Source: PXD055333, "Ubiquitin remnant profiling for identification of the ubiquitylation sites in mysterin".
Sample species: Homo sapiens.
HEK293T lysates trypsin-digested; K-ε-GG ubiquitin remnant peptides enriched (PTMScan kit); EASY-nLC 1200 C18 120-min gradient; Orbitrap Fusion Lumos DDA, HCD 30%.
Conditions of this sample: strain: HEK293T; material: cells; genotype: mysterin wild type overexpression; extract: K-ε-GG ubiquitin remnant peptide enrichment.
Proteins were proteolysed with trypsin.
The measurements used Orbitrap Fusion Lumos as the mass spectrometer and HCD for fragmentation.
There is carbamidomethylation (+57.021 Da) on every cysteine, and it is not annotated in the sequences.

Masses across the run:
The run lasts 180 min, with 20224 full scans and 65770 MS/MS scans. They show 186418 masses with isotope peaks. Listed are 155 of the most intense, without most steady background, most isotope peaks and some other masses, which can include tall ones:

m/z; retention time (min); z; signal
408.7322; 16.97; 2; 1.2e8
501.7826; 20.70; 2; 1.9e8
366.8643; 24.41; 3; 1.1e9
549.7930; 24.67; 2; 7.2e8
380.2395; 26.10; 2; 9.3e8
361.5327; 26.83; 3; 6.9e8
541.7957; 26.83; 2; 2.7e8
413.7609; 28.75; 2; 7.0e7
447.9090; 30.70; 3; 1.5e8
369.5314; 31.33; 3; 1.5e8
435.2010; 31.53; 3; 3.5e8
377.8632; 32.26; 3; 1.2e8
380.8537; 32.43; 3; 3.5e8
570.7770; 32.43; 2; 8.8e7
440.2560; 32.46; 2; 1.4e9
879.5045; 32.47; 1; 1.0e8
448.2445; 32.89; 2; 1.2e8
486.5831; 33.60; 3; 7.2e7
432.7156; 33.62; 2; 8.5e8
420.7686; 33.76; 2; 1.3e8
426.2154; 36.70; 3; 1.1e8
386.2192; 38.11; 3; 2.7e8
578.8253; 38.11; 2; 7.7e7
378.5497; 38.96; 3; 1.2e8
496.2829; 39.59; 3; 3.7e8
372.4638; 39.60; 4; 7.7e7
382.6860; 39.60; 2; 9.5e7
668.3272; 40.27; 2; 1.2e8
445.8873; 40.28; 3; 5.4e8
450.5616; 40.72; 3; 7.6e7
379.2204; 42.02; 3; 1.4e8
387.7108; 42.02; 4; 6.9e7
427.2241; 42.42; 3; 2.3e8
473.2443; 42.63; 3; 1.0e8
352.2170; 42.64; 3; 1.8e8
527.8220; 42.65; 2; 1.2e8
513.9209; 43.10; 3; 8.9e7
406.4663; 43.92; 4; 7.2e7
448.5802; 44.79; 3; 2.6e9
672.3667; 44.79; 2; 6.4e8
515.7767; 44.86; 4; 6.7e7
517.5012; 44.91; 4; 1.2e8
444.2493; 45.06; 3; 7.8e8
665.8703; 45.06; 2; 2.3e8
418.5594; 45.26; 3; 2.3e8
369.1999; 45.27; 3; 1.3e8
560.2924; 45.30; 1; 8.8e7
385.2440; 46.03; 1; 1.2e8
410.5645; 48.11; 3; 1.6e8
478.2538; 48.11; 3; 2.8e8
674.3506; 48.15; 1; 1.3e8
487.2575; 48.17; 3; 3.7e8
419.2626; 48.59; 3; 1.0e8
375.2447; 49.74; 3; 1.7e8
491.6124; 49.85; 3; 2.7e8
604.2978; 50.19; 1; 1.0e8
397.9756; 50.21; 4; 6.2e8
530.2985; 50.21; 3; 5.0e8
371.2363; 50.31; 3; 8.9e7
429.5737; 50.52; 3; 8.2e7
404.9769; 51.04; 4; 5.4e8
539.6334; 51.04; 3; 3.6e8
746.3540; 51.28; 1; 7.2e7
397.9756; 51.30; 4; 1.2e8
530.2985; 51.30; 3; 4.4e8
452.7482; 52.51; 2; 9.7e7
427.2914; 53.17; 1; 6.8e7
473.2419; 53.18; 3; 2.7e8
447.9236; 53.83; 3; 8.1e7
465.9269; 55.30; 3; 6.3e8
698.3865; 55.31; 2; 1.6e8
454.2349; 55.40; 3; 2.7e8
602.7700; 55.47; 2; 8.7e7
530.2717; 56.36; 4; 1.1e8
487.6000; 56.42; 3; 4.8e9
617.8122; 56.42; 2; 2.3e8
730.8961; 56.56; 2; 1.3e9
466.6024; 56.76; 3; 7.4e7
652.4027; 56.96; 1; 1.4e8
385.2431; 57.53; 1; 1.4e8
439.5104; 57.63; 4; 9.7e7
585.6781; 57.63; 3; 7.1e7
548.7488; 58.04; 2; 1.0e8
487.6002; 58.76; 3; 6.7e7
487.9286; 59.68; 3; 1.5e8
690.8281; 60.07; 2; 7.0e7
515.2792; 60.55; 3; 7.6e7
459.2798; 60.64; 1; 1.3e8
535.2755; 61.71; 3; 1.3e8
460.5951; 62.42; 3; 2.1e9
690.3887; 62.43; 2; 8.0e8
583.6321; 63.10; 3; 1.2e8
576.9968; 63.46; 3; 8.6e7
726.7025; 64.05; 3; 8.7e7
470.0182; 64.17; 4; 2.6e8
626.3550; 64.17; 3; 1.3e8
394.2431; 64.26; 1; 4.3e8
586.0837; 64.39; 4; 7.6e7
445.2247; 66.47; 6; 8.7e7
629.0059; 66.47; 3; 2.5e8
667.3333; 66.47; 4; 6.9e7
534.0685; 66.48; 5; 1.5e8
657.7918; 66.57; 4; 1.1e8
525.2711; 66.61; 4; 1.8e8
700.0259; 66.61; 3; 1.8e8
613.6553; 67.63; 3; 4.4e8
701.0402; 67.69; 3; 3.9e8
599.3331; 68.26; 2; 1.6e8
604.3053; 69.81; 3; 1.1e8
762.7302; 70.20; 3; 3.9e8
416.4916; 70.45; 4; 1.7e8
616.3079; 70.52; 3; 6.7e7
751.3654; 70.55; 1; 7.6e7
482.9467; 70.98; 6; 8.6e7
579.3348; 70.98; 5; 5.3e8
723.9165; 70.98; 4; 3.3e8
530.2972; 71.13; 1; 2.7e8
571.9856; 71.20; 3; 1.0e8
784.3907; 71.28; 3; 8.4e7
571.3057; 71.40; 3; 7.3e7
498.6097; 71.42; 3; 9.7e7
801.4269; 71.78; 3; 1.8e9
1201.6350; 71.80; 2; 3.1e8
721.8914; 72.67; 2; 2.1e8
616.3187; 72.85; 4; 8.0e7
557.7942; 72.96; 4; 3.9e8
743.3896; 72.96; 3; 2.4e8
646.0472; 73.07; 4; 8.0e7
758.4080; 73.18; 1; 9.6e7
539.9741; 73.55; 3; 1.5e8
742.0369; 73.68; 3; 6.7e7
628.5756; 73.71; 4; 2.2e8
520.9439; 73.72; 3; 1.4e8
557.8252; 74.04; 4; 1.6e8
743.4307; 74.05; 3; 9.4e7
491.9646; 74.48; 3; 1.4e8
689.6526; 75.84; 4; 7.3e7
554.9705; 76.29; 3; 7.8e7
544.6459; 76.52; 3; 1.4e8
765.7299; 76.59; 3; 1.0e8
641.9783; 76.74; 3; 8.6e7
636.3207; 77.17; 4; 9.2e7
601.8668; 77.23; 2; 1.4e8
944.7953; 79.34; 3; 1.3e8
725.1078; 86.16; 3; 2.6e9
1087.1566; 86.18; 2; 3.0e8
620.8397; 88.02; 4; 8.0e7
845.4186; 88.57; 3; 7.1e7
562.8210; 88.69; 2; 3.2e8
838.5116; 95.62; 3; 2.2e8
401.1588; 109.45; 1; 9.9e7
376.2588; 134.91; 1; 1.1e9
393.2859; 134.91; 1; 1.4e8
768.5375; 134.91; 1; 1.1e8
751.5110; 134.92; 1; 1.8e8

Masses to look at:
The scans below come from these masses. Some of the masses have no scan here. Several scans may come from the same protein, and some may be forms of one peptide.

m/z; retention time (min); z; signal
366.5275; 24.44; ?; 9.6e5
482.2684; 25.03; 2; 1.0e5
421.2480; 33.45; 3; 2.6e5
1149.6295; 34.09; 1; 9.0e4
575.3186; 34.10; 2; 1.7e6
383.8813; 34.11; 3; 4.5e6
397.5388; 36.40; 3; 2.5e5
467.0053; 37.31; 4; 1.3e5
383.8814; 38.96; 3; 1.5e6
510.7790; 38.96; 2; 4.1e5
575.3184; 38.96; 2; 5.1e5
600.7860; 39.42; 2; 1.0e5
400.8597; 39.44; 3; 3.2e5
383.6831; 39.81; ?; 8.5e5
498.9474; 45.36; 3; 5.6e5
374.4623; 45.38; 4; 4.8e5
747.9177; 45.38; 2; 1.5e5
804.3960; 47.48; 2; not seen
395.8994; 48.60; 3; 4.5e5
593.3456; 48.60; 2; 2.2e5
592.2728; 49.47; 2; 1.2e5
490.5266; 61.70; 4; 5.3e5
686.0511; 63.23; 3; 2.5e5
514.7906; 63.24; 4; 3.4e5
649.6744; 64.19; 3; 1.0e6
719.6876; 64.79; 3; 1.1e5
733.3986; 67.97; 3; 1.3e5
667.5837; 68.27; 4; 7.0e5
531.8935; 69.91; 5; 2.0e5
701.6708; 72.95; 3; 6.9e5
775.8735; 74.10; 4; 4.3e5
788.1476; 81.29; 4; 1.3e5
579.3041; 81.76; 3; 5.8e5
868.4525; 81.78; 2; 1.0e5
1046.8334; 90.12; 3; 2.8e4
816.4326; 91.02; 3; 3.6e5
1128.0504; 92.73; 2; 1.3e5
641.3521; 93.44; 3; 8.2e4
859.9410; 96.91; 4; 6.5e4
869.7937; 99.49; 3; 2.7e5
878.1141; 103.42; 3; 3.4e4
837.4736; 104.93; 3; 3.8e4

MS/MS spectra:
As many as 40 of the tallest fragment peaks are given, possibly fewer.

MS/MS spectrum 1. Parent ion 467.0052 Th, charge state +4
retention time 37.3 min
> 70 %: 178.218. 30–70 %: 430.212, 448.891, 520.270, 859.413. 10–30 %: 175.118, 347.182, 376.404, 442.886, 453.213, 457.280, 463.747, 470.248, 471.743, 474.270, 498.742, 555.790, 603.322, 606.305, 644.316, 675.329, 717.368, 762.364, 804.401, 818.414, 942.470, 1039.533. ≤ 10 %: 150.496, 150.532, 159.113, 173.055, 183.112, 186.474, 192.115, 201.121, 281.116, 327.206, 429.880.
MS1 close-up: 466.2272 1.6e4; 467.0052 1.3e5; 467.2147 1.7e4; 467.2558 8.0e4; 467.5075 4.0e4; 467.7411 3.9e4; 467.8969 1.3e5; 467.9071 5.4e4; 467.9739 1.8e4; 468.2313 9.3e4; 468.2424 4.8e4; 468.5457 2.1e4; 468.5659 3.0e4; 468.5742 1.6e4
Match: K[GG]ITIGQAPTEK[GG]GHTR
How sure: low
Could also be: -
From: C-1-tetrahydrofolate synthase, cytoplasmic (MTHFD1, P11586), if the peptide is right
Matched peaks: 175.118 is y1, 470.248 is y4, 942.470 is y7, 471.743 is y7++, 1039.533 is y8, 520.270 is y8++, 347.182 is y8+++, 555.790 is y9++, 457.280 is b3

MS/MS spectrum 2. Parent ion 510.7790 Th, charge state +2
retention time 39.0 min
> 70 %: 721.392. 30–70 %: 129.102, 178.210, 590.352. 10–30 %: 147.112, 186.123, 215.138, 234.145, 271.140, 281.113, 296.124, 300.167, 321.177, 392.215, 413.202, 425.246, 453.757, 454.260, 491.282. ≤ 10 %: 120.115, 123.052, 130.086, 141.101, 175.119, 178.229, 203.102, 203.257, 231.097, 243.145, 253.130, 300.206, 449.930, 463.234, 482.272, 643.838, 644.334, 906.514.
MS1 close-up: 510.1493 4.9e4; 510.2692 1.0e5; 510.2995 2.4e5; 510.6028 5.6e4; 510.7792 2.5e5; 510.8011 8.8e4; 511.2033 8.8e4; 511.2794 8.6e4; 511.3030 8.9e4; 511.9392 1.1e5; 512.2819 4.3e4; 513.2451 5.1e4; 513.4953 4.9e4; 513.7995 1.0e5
Match: GK[GG]MVVASSK
How sure: high
Could also be: -
From: C-1-tetrahydrofolate synthase, cytoplasmic (MTHFD1, P11586)
Matched peaks: 147.112 is y1, 234.145 is y2, 321.177 is y3, 392.215 is y4, 491.282 is y5, 590.352 is y6, 721.392 is y7, 482.272 is y8++, 300.167 is b2, 129.102 is y1-H2O, 130.086 is y1-NH3

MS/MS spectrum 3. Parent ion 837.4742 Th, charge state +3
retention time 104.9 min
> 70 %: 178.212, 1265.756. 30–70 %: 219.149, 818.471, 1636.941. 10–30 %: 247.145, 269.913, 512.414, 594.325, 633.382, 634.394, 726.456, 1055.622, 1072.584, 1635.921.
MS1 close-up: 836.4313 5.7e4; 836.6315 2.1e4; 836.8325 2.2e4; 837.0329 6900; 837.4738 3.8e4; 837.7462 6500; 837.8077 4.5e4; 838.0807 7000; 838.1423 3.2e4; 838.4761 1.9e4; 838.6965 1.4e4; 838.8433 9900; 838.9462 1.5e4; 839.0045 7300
Match: VFLDLSSLPCIPLSK[GG]PVELLR
How sure: fairly high
Could also be: -
From: Protein arginine N-methyltransferase 9 (PRMT9, Q6P2P2)
Matched peaks: 726.456 is y6, 1055.622 is y8, 1265.756 is y10, 633.382 is y10++, 1635.921 is y13, 818.471 is y13++, 247.145 is b2, 219.149 is a2

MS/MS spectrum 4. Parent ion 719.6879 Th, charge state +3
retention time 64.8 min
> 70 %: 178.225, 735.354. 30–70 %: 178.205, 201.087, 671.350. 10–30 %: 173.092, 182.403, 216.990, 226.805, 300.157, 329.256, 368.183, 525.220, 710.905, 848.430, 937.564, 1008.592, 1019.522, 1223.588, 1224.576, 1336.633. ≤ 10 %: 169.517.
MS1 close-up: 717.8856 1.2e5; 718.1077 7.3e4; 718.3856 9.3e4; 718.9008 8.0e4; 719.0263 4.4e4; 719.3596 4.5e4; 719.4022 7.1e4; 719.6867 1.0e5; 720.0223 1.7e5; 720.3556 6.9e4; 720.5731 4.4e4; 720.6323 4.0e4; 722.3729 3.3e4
Match: AEVYTK[GG]QGFGNLPICM[Oxidation]AK
How sure: fairly high
Could also be: -
From: C-1-tetrahydrofolate synthase, cytoplasmic (MTHFD1, P11586)
Matched peaks: 525.220 is y4, 735.354 is y6, 368.183 is y6++, 848.430 is y7, 1223.588 is y11, 201.087 is b2, 300.157 is b3, 173.092 is a2

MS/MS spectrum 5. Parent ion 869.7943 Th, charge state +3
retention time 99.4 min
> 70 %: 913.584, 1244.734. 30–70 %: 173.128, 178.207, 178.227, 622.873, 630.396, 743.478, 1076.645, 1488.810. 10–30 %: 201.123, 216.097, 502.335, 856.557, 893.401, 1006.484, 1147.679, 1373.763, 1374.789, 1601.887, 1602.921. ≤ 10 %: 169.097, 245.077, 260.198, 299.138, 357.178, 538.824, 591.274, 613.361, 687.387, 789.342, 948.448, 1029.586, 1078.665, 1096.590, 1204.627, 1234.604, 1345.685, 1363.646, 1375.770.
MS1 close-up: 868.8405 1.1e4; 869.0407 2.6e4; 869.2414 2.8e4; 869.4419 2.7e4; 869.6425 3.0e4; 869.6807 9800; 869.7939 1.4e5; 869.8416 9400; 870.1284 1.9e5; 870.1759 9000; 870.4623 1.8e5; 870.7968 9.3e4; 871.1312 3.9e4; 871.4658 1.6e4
Match: SLSQSFENLLDEPAYGLIQK[GG]IK
How sure: high
Could also be: -
From: a variant or close relative of TBC1 domain family member 15 (TBC1D15, Q8TC07)
Matched peaks: 260.198 is y2, 502.335 is y3, 630.396 is y4, 743.478 is y5, 856.557 is y6, 913.584 is y7, 1076.645 is y8, 538.824 is y8++, 1147.679 is y9, 1244.734 is y10, 622.873 is y10++, 1373.763 is y11, 687.387 is y11++, 1488.810 is y12, 1601.887 is y13, 1096.590 is y18++, 201.123 is b2, 893.401 is b8, 1006.484 is b9, 1234.604 is b11, 1363.646 is b12, 613.361 is y4-NH3, 173.128 is a2, 169.097 is internal PA, 216.097 is internal SQ, 245.077 is internal DE, 357.178 is internal ENL

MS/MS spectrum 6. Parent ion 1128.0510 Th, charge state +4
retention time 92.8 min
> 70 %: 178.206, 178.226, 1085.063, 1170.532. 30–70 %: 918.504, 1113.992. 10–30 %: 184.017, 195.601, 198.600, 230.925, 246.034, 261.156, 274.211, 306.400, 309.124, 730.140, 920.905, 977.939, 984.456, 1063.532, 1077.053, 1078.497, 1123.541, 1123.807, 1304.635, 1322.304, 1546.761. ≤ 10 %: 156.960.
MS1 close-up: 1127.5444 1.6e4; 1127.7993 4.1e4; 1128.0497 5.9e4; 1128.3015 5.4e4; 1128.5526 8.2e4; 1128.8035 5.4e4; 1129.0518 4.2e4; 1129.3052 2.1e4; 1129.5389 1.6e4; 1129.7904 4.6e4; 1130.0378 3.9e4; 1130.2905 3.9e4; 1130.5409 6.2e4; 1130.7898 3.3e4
Match: GSDPSTHQRPPSEMADFLSDAIPGLK[GG]INQQEEPGFEVITR picked at isotope +1
How sure: low
Could also be: -
From: TBC1 domain family member 15 (TBC1D15, Q8TC07), if the peptide is right
Matched peaks: 918.504 is y8, 1304.635 is y11, 1546.761 is y13, 1085.063 is y18++, 920.905 is b17++, 1113.992 is b21++, 1170.532 is b22++, 1123.541 is precursor-NH3++++

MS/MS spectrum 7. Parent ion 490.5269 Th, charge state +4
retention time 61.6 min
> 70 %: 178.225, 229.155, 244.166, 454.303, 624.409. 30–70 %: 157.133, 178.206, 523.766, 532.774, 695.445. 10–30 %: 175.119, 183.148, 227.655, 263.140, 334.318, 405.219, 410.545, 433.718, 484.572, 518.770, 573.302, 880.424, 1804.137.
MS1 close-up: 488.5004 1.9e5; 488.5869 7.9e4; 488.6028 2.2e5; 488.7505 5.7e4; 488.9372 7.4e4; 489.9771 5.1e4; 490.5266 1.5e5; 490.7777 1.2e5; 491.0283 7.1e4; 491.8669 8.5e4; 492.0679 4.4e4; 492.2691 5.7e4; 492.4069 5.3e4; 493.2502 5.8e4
Match: ALK[GG]MHGGGPTVTAGLPLPK
How sure: fairly high
Could also be: -
From: C-1-tetrahydrofolate synthase, cytoplasmic (MTHFD1, P11586)
Matched peaks: 244.166 is y2, 454.303 is y4, 227.655 is y4++, 624.409 is y6, 695.445 is y7, 433.718 is b8++, 532.774 is b10++, 523.766 is b10-H2O++, 573.302 is b11-H2O++, 157.133 is a2

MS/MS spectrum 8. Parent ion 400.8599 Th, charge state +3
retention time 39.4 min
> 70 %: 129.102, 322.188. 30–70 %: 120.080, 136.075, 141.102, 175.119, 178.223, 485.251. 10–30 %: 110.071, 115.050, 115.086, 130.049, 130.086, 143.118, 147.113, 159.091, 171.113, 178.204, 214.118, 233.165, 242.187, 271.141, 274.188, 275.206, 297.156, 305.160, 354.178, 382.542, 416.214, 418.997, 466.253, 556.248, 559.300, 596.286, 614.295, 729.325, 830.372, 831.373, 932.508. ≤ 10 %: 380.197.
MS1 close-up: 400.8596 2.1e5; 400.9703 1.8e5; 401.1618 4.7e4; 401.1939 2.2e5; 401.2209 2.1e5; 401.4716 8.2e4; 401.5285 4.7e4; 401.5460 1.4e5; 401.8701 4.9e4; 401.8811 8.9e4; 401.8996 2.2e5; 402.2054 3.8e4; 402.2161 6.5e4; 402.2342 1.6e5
Match: QK[GG]TDEYFR
How sure: high
Could also be: -
From: TBC1 domain family member 15 (TBC1D15, Q8TC07)
Matched peaks: 175.119 is y1, 322.188 is y2, 485.251 is y3, 614.295 is y4, 729.325 is y5, 830.372 is y6, 305.160 is y2-NH3, 596.286 is y4-H2O, 354.178 is b2-NH3, 120.080 is F immonium, 136.075 is Y immonium

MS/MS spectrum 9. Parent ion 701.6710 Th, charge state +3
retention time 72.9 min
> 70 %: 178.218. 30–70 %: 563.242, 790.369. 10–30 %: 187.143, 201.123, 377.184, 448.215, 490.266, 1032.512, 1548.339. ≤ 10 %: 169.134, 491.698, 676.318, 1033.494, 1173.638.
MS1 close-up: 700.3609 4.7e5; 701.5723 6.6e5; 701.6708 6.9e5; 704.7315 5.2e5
Match: EPVSLEEWTK[GG]NIDSEGR
How sure: fairly high
Could also be: -
From: TBC1 domain family member 15 (TBC1D15, Q8TC07)
Matched peaks: 448.215 is y4, 563.242 is y5, 790.369 is y7, 1032.512 is y8

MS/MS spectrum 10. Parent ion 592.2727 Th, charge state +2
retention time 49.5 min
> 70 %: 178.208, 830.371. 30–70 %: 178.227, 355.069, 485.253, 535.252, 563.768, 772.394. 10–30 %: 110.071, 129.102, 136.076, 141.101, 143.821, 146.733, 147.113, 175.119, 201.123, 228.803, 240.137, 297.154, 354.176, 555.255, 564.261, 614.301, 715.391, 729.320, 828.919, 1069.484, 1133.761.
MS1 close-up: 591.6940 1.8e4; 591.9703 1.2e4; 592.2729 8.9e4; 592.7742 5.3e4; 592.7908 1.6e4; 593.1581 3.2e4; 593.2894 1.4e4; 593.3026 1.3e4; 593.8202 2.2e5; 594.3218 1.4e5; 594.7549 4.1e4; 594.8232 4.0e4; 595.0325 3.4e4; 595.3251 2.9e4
Against scan 8, this peptide measures about 17.03 Da lighter. Recurring here: that scan's y1, y3, y4, y5 and y6.
Match: [Gln->pyro-Glu]-QK[GG]TDEYFR
How sure: high
Could also be: -
From: TBC1 domain family member 15 (TBC1D15, Q8TC07)
Matched peaks: 175.119 is y1, 485.253 is y3, 614.301 is y4, 729.320 is y5, 830.371 is y6, 354.176 is b2, 136.076 is Y immonium

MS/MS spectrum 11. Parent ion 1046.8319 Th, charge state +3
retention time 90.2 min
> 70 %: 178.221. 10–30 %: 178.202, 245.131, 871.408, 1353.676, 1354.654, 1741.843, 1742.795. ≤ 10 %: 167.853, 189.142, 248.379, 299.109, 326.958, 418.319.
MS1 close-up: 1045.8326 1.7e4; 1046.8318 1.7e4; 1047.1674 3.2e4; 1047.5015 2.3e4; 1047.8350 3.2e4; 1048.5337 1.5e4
Match: LMFEYQTLLEEPQYGENMEIYAGK[GG]K
How sure: low
Could also be: LMFEYQTLLEEPQYGENMEIYAGKK[GG] [very low]
From: BRISC and BRCA1-A complex member 2 (BABAM2, Q9NXR7), if the peptide is right
Matched peaks, assuming the first: 1741.843 is y14, 871.408 is y14++, 245.131 is b2

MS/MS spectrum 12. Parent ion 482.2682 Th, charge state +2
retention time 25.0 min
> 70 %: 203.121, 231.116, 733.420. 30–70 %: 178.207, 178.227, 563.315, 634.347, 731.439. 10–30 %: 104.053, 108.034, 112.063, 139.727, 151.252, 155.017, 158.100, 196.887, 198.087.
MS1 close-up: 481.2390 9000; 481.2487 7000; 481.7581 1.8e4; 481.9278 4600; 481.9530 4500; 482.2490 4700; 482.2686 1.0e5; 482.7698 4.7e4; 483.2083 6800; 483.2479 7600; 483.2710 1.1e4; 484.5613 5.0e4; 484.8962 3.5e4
Match: MVVASSK[GG]K
How sure: low
Could also be: MVVASSKK[GG] [very low]
From: C-1-tetrahydrofolate synthase, cytoplasmic (MTHFD1, P11586)
Matched peaks, assuming the first: 563.315 is y4, 634.347 is y5, 733.420 is y6, 231.116 is b2, 203.121 is a2, 104.053 is M immonium

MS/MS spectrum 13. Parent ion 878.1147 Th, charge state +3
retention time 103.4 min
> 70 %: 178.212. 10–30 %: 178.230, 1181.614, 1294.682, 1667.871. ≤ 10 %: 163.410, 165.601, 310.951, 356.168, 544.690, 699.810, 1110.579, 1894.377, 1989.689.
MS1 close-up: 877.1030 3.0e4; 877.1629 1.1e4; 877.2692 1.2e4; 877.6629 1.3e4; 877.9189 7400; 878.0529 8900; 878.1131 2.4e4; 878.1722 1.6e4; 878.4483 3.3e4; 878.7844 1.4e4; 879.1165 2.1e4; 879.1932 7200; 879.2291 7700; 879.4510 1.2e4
Match: QMLAVSATYPEFLANALTK[GG]YMR
How sure: low
Could also be: -
From: Probable ATP-dependent RNA helicase DDX20 (DDX20, Q9UHI6), if the peptide is right
Matched peaks: 1110.579 is y8, 1181.614 is y9, 1294.682 is y10, 1667.871 is y13, 356.168 is b3-NH3

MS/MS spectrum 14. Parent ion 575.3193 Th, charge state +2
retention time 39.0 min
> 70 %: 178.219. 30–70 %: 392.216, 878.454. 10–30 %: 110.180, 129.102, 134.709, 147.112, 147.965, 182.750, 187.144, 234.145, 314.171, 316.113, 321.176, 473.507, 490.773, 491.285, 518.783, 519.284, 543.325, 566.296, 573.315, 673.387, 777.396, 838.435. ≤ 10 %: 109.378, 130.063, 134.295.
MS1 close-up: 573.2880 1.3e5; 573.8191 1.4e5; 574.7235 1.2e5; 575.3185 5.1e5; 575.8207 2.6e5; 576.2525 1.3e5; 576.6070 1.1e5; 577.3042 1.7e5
Relative to scan 2, the neutral mass is about 129.08 Da heavier. The two peak together, so the shorter may have broken off the longer in the ion source. Recurring here: that scan's y1, y2, y3, y4 and y5.
Match: LGK[GG]M[Oxidation]VVASSK
How sure: high
Could also be: -
From: C-1-tetrahydrofolate synthase, cytoplasmic (MTHFD1, P11586)
Matched peaks: 147.112 is y1, 234.145 is y2, 321.176 is y3, 392.216 is y4, 491.285 is y5, 518.783 is y9++, 129.102 is y1-H2O, 573.315 is y6-NH3, 673.387 is y7-CH4SO, 543.325 is precursor-CH4SO++, 519.284 is y9++ M+1

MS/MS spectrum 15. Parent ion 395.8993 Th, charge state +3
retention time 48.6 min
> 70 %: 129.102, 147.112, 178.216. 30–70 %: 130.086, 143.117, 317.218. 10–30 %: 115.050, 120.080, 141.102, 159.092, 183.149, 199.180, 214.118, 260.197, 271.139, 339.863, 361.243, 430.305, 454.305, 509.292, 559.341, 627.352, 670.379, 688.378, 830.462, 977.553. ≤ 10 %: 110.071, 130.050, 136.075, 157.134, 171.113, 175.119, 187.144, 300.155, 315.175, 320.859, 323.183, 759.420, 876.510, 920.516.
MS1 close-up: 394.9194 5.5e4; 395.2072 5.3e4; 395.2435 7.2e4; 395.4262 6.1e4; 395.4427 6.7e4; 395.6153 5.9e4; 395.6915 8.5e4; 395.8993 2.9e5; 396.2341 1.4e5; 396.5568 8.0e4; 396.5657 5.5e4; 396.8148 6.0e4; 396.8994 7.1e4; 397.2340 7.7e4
Match: LK[GG]AAEEIGIK
How sure: high
Could also be: -
From: C-1-tetrahydrofolate synthase, cytoplasmic (MTHFD1, P11586)
Matched peaks: 147.112 is y1, 260.197 is y2, 317.218 is y3, 430.305 is y4, 559.341 is y5, 688.378 is y6, 759.420 is y7, 830.462 is y8, 627.352 is b5, 129.102 is y1-H2O, 130.086 is y1-NH3, 670.379 is y6-H2O, 300.155 is internal EIG

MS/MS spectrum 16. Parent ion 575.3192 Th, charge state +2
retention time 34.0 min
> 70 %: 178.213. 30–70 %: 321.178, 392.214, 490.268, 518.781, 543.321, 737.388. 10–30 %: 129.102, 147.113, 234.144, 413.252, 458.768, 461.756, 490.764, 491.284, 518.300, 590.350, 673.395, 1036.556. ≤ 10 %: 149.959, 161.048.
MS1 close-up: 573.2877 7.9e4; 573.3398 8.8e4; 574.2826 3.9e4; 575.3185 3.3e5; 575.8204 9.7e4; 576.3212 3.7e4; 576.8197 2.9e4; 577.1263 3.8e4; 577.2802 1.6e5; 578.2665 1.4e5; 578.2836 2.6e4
Same precursor as scan 14, but 5 min earlier. Shared peaks include scan 14's y1, y2, y3, y4, y5 and y9++.
Match: LGK[GG]M[Oxidation]VVASSK
How sure: high
Could also be: -
From: C-1-tetrahydrofolate synthase, cytoplasmic (MTHFD1, P11586)
Matched peaks: 147.113 is y1, 234.144 is y2, 321.178 is y3, 392.214 is y4, 491.284 is y5, 590.350 is y6, 737.388 is y7, 490.268 is y8++, 1036.556 is y9, 518.781 is y9++, 413.252 is b3, 129.102 is y1-H2O, 543.321 is precursor-CH4SO++

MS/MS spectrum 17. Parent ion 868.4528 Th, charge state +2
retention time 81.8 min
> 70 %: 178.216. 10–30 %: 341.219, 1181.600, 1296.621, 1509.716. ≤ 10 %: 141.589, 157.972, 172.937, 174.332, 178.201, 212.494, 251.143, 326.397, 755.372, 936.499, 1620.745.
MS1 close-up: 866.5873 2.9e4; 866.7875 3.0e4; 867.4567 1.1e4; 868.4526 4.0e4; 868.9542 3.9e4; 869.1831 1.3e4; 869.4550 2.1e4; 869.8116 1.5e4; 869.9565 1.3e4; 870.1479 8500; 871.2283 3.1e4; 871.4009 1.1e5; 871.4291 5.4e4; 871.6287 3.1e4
Match: ILNVDNMK[GG]QMIFR
How sure: fairly high
Could also be: -
From: TBC1 domain family member 15 (TBC1D15, Q8TC07)
Matched peaks: 936.499 is y6, 1181.600 is y8, 1296.621 is y9, 1509.716 is y11, 755.372 is y11++, 341.219 is b3

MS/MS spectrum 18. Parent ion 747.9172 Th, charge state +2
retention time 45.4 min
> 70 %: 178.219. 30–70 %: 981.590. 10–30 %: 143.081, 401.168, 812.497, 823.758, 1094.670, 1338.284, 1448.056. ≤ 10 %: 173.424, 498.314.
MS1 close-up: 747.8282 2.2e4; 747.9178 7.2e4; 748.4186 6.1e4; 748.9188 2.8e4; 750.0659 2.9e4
Match: AAEEIGIK[GG]ATHIK
How sure: fairly high
Could also be: AAEEIGIKATHIK[GG] [very low]
From: C-1-tetrahydrofolate synthase, cytoplasmic (MTHFD1, P11586)
Matched peaks, assuming the first: 981.590 is y8, 1094.670 is y9, 143.081 is b2, 401.168 is b4

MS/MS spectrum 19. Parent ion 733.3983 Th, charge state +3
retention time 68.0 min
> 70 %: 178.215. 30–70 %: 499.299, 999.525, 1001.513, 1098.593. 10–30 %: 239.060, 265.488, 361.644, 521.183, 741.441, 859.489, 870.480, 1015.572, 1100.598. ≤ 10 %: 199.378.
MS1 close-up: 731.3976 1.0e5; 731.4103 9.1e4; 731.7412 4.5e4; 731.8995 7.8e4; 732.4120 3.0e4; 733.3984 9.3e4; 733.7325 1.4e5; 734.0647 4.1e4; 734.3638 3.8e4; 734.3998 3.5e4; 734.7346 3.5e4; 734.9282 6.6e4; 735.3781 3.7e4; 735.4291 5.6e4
Match: KLQEQLMGAVVMEK[GG]PNIR
How sure: fairly high
Could also be: -
From: Vacuolar protein sorting-associated protein 4A (VPS4A, Q9UN37)
Matched peaks: 499.299 is y4, 741.441 is y5, 870.480 is y6, 1001.513 is y7, 1100.598 is y8, 999.525 is b9, 1098.593 is b10

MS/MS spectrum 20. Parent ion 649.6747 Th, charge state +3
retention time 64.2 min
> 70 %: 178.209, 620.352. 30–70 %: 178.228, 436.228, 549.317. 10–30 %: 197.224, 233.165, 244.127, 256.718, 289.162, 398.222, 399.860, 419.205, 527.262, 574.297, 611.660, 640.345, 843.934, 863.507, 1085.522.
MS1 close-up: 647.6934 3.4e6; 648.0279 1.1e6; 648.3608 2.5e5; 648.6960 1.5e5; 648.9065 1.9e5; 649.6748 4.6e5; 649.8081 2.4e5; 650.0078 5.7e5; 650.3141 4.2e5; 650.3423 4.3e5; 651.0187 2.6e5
Match: IFHELTQTDK[GG]ALFNR
How sure: high
Could also be: -
From: C-1-tetrahydrofolate synthase, cytoplasmic (MTHFD1, P11586)
Matched peaks: 289.162 is y2, 436.228 is y3, 549.317 is y4, 620.352 is y5, 843.934 is y13++, 398.222 is b3, 527.262 is b4, 640.345 is b5, 1085.522 is b9, 419.205 is y3-NH3, 233.165 is a2

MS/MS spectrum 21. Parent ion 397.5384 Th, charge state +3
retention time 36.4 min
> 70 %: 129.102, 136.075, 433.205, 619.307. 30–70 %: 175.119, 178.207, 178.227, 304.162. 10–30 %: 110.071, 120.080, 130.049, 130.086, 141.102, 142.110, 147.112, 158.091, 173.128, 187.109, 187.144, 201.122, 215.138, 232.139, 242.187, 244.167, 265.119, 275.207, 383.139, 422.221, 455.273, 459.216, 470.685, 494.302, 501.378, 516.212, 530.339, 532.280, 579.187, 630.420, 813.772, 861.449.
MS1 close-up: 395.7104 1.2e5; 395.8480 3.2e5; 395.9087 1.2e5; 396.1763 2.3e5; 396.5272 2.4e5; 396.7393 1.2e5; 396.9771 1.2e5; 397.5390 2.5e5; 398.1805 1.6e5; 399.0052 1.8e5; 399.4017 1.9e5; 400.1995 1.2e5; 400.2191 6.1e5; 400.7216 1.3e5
Match: LSEK[GG]SVEER
How sure: high
Could also be: -
From: Lamina-associated polypeptide 2, isoform alpha (TMPO, P42166)
Matched peaks: 175.119 is y1, 304.162 is y2, 433.205 is y3, 532.280 is y4, 619.307 is y5, 861.449 is y6, 201.122 is b2, 158.091 is y1-NH3, 422.221 is y6-H2O++, 173.128 is a2

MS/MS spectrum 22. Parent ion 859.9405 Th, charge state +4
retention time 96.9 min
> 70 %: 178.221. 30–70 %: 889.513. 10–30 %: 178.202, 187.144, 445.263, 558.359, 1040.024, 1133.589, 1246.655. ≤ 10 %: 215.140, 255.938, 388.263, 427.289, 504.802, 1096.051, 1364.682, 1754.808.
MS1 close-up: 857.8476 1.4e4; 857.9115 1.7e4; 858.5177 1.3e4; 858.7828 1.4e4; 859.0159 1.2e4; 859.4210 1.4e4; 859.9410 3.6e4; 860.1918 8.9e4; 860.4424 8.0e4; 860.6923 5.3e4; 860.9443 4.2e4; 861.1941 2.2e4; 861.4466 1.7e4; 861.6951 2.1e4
Match: TLLVNCQNK[GG]SLSQSFENLLDEPAYGLIQK
How sure: low
Could also be: -
From: a variant or close relative of TBC1 domain family member 15 (TBC1D15, Q8TC07), if the peptide is right
Matched peaks: 558.359 is y5, 889.513 is y8, 445.263 is y8++, 1133.589 is y10, 1246.655 is y11, 215.140 is b2, 427.289 is b4, 1096.051 is b18++, 187.144 is a2

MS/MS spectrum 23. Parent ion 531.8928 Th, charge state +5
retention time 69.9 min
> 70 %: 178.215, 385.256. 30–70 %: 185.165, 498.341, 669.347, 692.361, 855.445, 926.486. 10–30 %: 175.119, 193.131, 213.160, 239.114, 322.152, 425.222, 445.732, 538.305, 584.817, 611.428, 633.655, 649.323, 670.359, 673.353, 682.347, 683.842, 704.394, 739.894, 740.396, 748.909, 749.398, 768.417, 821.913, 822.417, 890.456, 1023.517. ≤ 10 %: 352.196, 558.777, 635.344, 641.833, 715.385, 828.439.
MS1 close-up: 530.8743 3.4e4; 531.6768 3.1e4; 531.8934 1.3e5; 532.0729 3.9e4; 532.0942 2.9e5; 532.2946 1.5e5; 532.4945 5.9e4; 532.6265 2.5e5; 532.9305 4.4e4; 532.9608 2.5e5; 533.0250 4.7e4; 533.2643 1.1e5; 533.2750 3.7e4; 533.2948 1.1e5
Match: THLSLSHNPEQK[GG]GVPTGFILPIR
How sure: fairly high
Could also be: -
From: C-1-tetrahydrofolate synthase, cytoplasmic (MTHFD1, P11586)
Matched peaks: 175.119 is y1, 385.256 is y3, 193.131 is y3++, 498.341 is y4, 611.428 is y5, 239.114 is b2, 352.196 is b3, 890.456 is b8, 445.732 is b8++, 558.777 is b10++, 821.913 is b14++, 682.347 is b18+++, 822.417 is b14++ M+1

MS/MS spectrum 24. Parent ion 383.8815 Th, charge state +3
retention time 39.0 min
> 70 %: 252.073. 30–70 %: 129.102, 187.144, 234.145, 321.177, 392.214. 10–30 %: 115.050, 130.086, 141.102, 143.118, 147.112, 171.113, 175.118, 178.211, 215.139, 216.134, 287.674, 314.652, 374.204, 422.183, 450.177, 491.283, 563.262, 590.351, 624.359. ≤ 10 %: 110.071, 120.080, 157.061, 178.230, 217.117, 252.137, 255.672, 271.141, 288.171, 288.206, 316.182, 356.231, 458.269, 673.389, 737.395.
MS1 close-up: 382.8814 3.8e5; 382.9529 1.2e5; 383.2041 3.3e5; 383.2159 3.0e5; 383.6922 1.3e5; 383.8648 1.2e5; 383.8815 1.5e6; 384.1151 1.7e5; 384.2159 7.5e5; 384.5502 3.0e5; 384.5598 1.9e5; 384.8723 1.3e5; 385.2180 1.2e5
Same neutral mass as scan 16, at another charge, but 5 min later. Recurring here: scan 16's y1, y2, y3, y4, y5 and y6.
Match: LGK[GG]M[Oxidation]VVASSK
How sure: high
Could also be: -
From: C-1-tetrahydrofolate synthase, cytoplasmic (MTHFD1, P11586)
Matched peaks: 147.112 is y1, 234.145 is y2, 321.177 is y3, 392.214 is y4, 491.283 is y5, 590.351 is y6, 171.113 is b2, 129.102 is y1-H2O, 130.086 is y1-NH3, 216.134 is y2-H2O, 217.117 is y2-NH3, 374.204 is y4-H2O, 673.389 is y7-CH4SO, 143.118 is a2

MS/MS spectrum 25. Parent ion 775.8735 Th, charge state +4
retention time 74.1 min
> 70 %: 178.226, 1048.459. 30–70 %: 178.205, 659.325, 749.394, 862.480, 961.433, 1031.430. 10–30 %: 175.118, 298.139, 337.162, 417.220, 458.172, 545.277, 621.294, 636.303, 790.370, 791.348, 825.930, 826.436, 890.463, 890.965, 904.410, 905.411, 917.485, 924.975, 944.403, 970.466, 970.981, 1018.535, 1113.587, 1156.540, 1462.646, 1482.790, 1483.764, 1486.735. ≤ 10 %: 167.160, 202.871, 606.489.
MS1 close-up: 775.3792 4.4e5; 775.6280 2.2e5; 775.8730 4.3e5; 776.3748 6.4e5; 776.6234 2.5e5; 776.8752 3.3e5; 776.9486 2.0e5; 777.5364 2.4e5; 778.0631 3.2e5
Match: AQHLADILSSK[GG]GFPAECISGNMNQNQR
How sure: high
Could also be: -
From: Probable ATP-dependent RNA helicase DDX20 (DDX20, Q9UHI6)
Matched peaks: 175.118 is y1, 417.220 is y3, 545.277 is y4, 659.325 is y5, 790.370 is y6, 904.410 is y7, 961.433 is y8, 1048.459 is y9, 337.162 is b3, 636.303 is b6, 749.394 is b7, 862.480 is b8, 1482.790 is b13, 825.930 is b15++, 890.463 is b16++, 970.466 is b17++, 944.403 is y8-NH3, 1031.430 is y9-NH3, 1018.535 is b10-H2O, 298.139 is internal PAE, 458.172 is internal PAEC, 826.436 is b15++ M+1, 890.965 is b16++ M+1

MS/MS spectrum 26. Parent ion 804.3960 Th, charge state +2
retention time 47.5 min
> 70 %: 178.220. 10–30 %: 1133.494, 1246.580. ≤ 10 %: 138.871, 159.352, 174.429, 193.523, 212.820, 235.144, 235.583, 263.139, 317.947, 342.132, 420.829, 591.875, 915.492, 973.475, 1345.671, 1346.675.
Match: YVVLCESPQDK[GG]R
How sure: fairly high
Could also be: -
From: TBC1 domain family member 15 (TBC1D15, Q8TC07)
Matched peaks: 973.475 is y7, 1133.494 is y8, 1246.580 is y9, 1345.671 is y10, 263.139 is b2, 235.144 is a2, 1346.675 is y10 M+1

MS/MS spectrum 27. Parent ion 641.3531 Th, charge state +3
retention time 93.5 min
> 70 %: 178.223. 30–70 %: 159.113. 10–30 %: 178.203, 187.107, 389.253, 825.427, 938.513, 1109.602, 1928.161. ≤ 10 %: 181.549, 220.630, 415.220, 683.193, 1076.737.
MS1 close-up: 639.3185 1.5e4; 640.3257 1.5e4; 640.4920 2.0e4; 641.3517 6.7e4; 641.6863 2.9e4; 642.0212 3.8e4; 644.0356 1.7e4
Match: SVLDIGAGTGILSMFAK[GG]K
How sure: fairly high
Could also be: -
From: Protein arginine N-methyltransferase 9 (PRMT9, Q6P2P2)
Matched peaks: 389.253 is y2, 825.427 is y6, 938.513 is y7, 187.107 is b2, 415.220 is b4, 159.113 is a2

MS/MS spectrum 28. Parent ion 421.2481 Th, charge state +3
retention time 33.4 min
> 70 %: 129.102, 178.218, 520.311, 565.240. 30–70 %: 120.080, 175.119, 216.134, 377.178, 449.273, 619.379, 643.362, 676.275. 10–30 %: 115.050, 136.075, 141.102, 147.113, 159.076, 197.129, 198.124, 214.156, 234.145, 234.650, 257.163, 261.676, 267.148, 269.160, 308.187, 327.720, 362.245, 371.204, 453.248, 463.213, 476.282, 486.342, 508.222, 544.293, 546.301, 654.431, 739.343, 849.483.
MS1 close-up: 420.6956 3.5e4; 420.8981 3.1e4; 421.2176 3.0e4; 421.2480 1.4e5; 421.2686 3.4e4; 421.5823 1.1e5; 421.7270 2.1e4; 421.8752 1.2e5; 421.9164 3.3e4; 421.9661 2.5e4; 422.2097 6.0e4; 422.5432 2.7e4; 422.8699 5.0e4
Match: LGK[GG]MVVASSKK
How sure: high
Could also be: -
From: C-1-tetrahydrofolate synthase, cytoplasmic (MTHFD1, P11586)
Matched peaks: 147.113 is y1, 362.245 is y3, 449.273 is y4, 520.311 is y5, 619.379 is y6, 849.483 is y8, 544.293 is b4, 643.362 is b5, 129.102 is y1-H2O, 216.134 is y4-H2O++, 198.124 is b3-H2O++

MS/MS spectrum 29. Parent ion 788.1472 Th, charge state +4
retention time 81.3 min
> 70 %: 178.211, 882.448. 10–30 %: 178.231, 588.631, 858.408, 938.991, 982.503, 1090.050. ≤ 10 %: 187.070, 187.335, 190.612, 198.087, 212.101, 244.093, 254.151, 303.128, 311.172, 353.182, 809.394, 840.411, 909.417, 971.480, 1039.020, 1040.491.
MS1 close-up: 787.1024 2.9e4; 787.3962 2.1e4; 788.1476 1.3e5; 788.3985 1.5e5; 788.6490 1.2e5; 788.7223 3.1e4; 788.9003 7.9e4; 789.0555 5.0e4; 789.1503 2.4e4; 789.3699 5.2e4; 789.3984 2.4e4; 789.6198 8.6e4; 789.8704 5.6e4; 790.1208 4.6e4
Match: EGIAMDQLLSQSLPNDGDEKYEK[GG]TIIK
How sure: very low
Could also be: EGIAMDQLLSQSLPNDGDEK[GG]YEKTIIK [very low]
From: Programmed cell death protein 2-like (PDCD2L, Q9BRP1), if the peptide is right
Matched peaks, assuming the first: 882.448 is y14++, 588.631 is y14+++, 938.991 is y15++, 982.503 is y16++, 1090.050 is y18++, 187.070 is b2, 858.408 is b8, 971.480 is b9, 353.182 is b4-H2O, 1040.491 is b10-H2O, 212.101 is internal PN, 244.093 is internal DQ, 303.128 is internal SQS

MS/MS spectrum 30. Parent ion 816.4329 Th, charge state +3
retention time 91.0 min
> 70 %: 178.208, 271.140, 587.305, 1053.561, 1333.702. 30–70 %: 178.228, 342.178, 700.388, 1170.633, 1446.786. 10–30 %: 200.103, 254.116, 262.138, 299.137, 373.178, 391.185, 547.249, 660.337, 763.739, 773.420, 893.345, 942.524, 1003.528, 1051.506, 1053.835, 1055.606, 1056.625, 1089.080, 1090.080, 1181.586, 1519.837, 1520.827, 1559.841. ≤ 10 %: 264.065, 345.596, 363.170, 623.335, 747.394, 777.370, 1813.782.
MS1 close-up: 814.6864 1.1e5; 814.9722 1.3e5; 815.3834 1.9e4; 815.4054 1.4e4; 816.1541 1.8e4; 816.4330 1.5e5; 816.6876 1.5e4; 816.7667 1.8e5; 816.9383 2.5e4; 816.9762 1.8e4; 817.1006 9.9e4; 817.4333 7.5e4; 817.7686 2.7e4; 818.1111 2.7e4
Match: AAQAPSSFQLLYDLK[GG]LPVEDK
How sure: high
Could also be: -
From: C-1-tetrahydrofolate synthase, cytoplasmic (MTHFD1, P11586)
Matched peaks: 262.138 is y2, 391.185 is y3, 587.305 is y5, 700.388 is y6, 942.524 is y7, 1055.606 is y8, 1170.633 is y9, 1333.702 is y10, 1446.786 is y11, 1053.561 is y17++, 1089.080 is y18++, 271.140 is b3, 342.178 is b4, 254.116 is b3-NH3, 200.103 is internal AQ, 547.249 is internal PSSFQ, 660.337 is internal PSSFQL

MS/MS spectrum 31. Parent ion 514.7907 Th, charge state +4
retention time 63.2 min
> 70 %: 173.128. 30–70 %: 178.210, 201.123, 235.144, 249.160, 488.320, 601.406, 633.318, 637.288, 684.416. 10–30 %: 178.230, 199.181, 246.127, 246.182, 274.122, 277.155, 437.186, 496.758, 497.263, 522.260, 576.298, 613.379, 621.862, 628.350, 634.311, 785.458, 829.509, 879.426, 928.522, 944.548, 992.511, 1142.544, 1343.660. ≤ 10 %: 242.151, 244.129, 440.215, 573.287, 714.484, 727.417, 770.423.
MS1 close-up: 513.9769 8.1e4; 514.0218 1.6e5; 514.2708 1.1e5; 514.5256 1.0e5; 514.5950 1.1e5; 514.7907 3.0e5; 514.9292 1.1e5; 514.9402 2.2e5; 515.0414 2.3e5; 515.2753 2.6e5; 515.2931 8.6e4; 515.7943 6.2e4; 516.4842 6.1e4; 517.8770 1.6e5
Match: SLATTRPTVNADDLLK[GG]VK
How sure: fairly high
Could also be: -
From: Vacuolar protein sorting-associated protein 4A (VPS4A, Q9UN37)
Matched peaks: 246.182 is y2, 488.320 is y3, 601.406 is y4, 714.484 is y5, 829.509 is y6, 944.548 is y7, 928.522 is y16++, 201.123 is b2, 727.417 is b7, 173.128 is a2

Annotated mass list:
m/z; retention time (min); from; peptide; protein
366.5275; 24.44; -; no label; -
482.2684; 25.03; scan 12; MVVASSK[GG]K (site uncertain); MTHFD1
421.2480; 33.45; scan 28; LGK[GG]MVVASSKK; MTHFD1
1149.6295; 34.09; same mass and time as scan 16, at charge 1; LGK[GG]M[Oxidation]VVASSK; MTHFD1
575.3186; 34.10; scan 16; LGK[GG]M[Oxidation]VVASSK; MTHFD1
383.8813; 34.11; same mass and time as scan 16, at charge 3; LGK[GG]M[Oxidation]VVASSK; MTHFD1
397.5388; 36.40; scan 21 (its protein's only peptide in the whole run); LSEK[GG]SVEER; TMPO (rests on one peptide)
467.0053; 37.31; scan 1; K[GG]ITIGQAPTEK[GG]GHTR (only a guess); MTHFD1, if the peptide is right
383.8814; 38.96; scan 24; LGK[GG]M[Oxidation]VVASSK; MTHFD1
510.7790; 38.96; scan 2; GK[GG]MVVASSK; MTHFD1
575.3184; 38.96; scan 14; LGK[GG]M[Oxidation]VVASSK; MTHFD1
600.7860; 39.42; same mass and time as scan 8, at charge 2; QK[GG]TDEYFR; TBC1D15
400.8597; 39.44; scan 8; QK[GG]TDEYFR; TBC1D15
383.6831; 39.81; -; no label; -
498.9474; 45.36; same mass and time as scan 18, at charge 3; AAEEIGIK[GG]ATHIK (site uncertain); MTHFD1
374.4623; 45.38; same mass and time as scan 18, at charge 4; AAEEIGIK[GG]ATHIK (site uncertain); MTHFD1
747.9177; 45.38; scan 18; AAEEIGIK[GG]ATHIK (site uncertain); MTHFD1
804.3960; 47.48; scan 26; YVVLCESPQDK[GG]R; TBC1D15
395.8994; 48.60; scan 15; LK[GG]AAEEIGIK; MTHFD1
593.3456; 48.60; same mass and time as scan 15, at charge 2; LK[GG]AAEEIGIK; MTHFD1
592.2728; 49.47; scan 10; [Gln->pyro-Glu]-QK[GG]TDEYFR; TBC1D15
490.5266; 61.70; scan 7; ALK[GG]MHGGGPTVTAGLPLPK; MTHFD1
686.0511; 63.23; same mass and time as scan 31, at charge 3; SLATTRPTVNADDLLK[GG]VK; VPS4A
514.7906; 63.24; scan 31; SLATTRPTVNADDLLK[GG]VK; VPS4A
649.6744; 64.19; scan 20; IFHELTQTDK[GG]ALFNR; MTHFD1
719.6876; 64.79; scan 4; AEVYTK[GG]QGFGNLPICM[Oxidation]AK; MTHFD1
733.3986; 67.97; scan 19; KLQEQLMGAVVMEK[GG]PNIR; VPS4A
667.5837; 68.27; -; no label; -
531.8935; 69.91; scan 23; THLSLSHNPEQK[GG]GVPTGFILPIR; MTHFD1
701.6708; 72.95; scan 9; EPVSLEEWTK[GG]NIDSEGR; TBC1D15
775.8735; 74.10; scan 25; AQHLADILSSK[GG]GFPAECISGNMNQNQR; DDX20
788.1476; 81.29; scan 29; EGIAMDQLLSQSLPNDGDEKYEK[GG]TIIK (only a guess); PDCD2L, if the peptide is right
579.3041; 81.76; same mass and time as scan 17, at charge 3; ILNVDNMK[GG]QMIFR; TBC1D15
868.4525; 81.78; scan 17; ILNVDNMK[GG]QMIFR; TBC1D15
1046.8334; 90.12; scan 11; LMFEYQTLLEEPQYGENMEIYAGK[GG]K (only a guess); BABAM2, if the peptide is right
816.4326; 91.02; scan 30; AAQAPSSFQLLYDLK[GG]LPVEDK; MTHFD1
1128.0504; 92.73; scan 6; GSDPSTHQRPPSEMADFLSDAIPGLK[GG]INQQEEPGFEVITR picked at isotope +1 (uncertain); TBC1D15, if the peptide is right
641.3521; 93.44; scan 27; SVLDIGAGTGILSMFAK[GG]K; PRMT9
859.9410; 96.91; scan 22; TLLVNCQNK[GG]SLSQSFENLLDEPAYGLIQK (uncertain); a variant or close relative of TBC1D15, if the peptide is right
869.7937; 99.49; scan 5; SLSQSFENLLDEPAYGLIQK[GG]IK; a variant or close relative of TBC1D15
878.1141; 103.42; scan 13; QMLAVSATYPEFLANALTK[GG]YMR (uncertain); DDX20, if the peptide is right
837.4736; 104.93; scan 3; VFLDLSSLPCIPLSK[GG]PVELLR; PRMT9

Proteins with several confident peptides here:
- Scans 2, 4, 7, 12, 14, 15, 16, 18, 20, 23, 24, 28 and 30: 11 peptides of C-1-tetrahydrofolate synthase, cytoplasmic (MTHFD1, P11586). These scans cover residues 57-71, 464-478, 586-596, 703-721, 805-825 and 849-889 of its 935 residues. Scan 1 may belong here too.
- Scans 3 and 27: 2 peptides of Protein arginine N-methyltransferase 9 (PRMT9, Q6P2P2). These scans cover residues 180-197 and 738-758 of its 845 residues.
- Scans 5, 8, 9, 10, 17 and 26: 5 peptides of TBC1 domain family member 15 (TBC1D15, Q8TC07) or of its close relatives. Scans 6 and 22 may belong here too.
- Scans 19 and 31: 2 peptides of Vacuolar protein sorting-associated protein 4A (VPS4A, Q9UN37). These scans cover residues 108-125 and 410-427 of its 437 residues.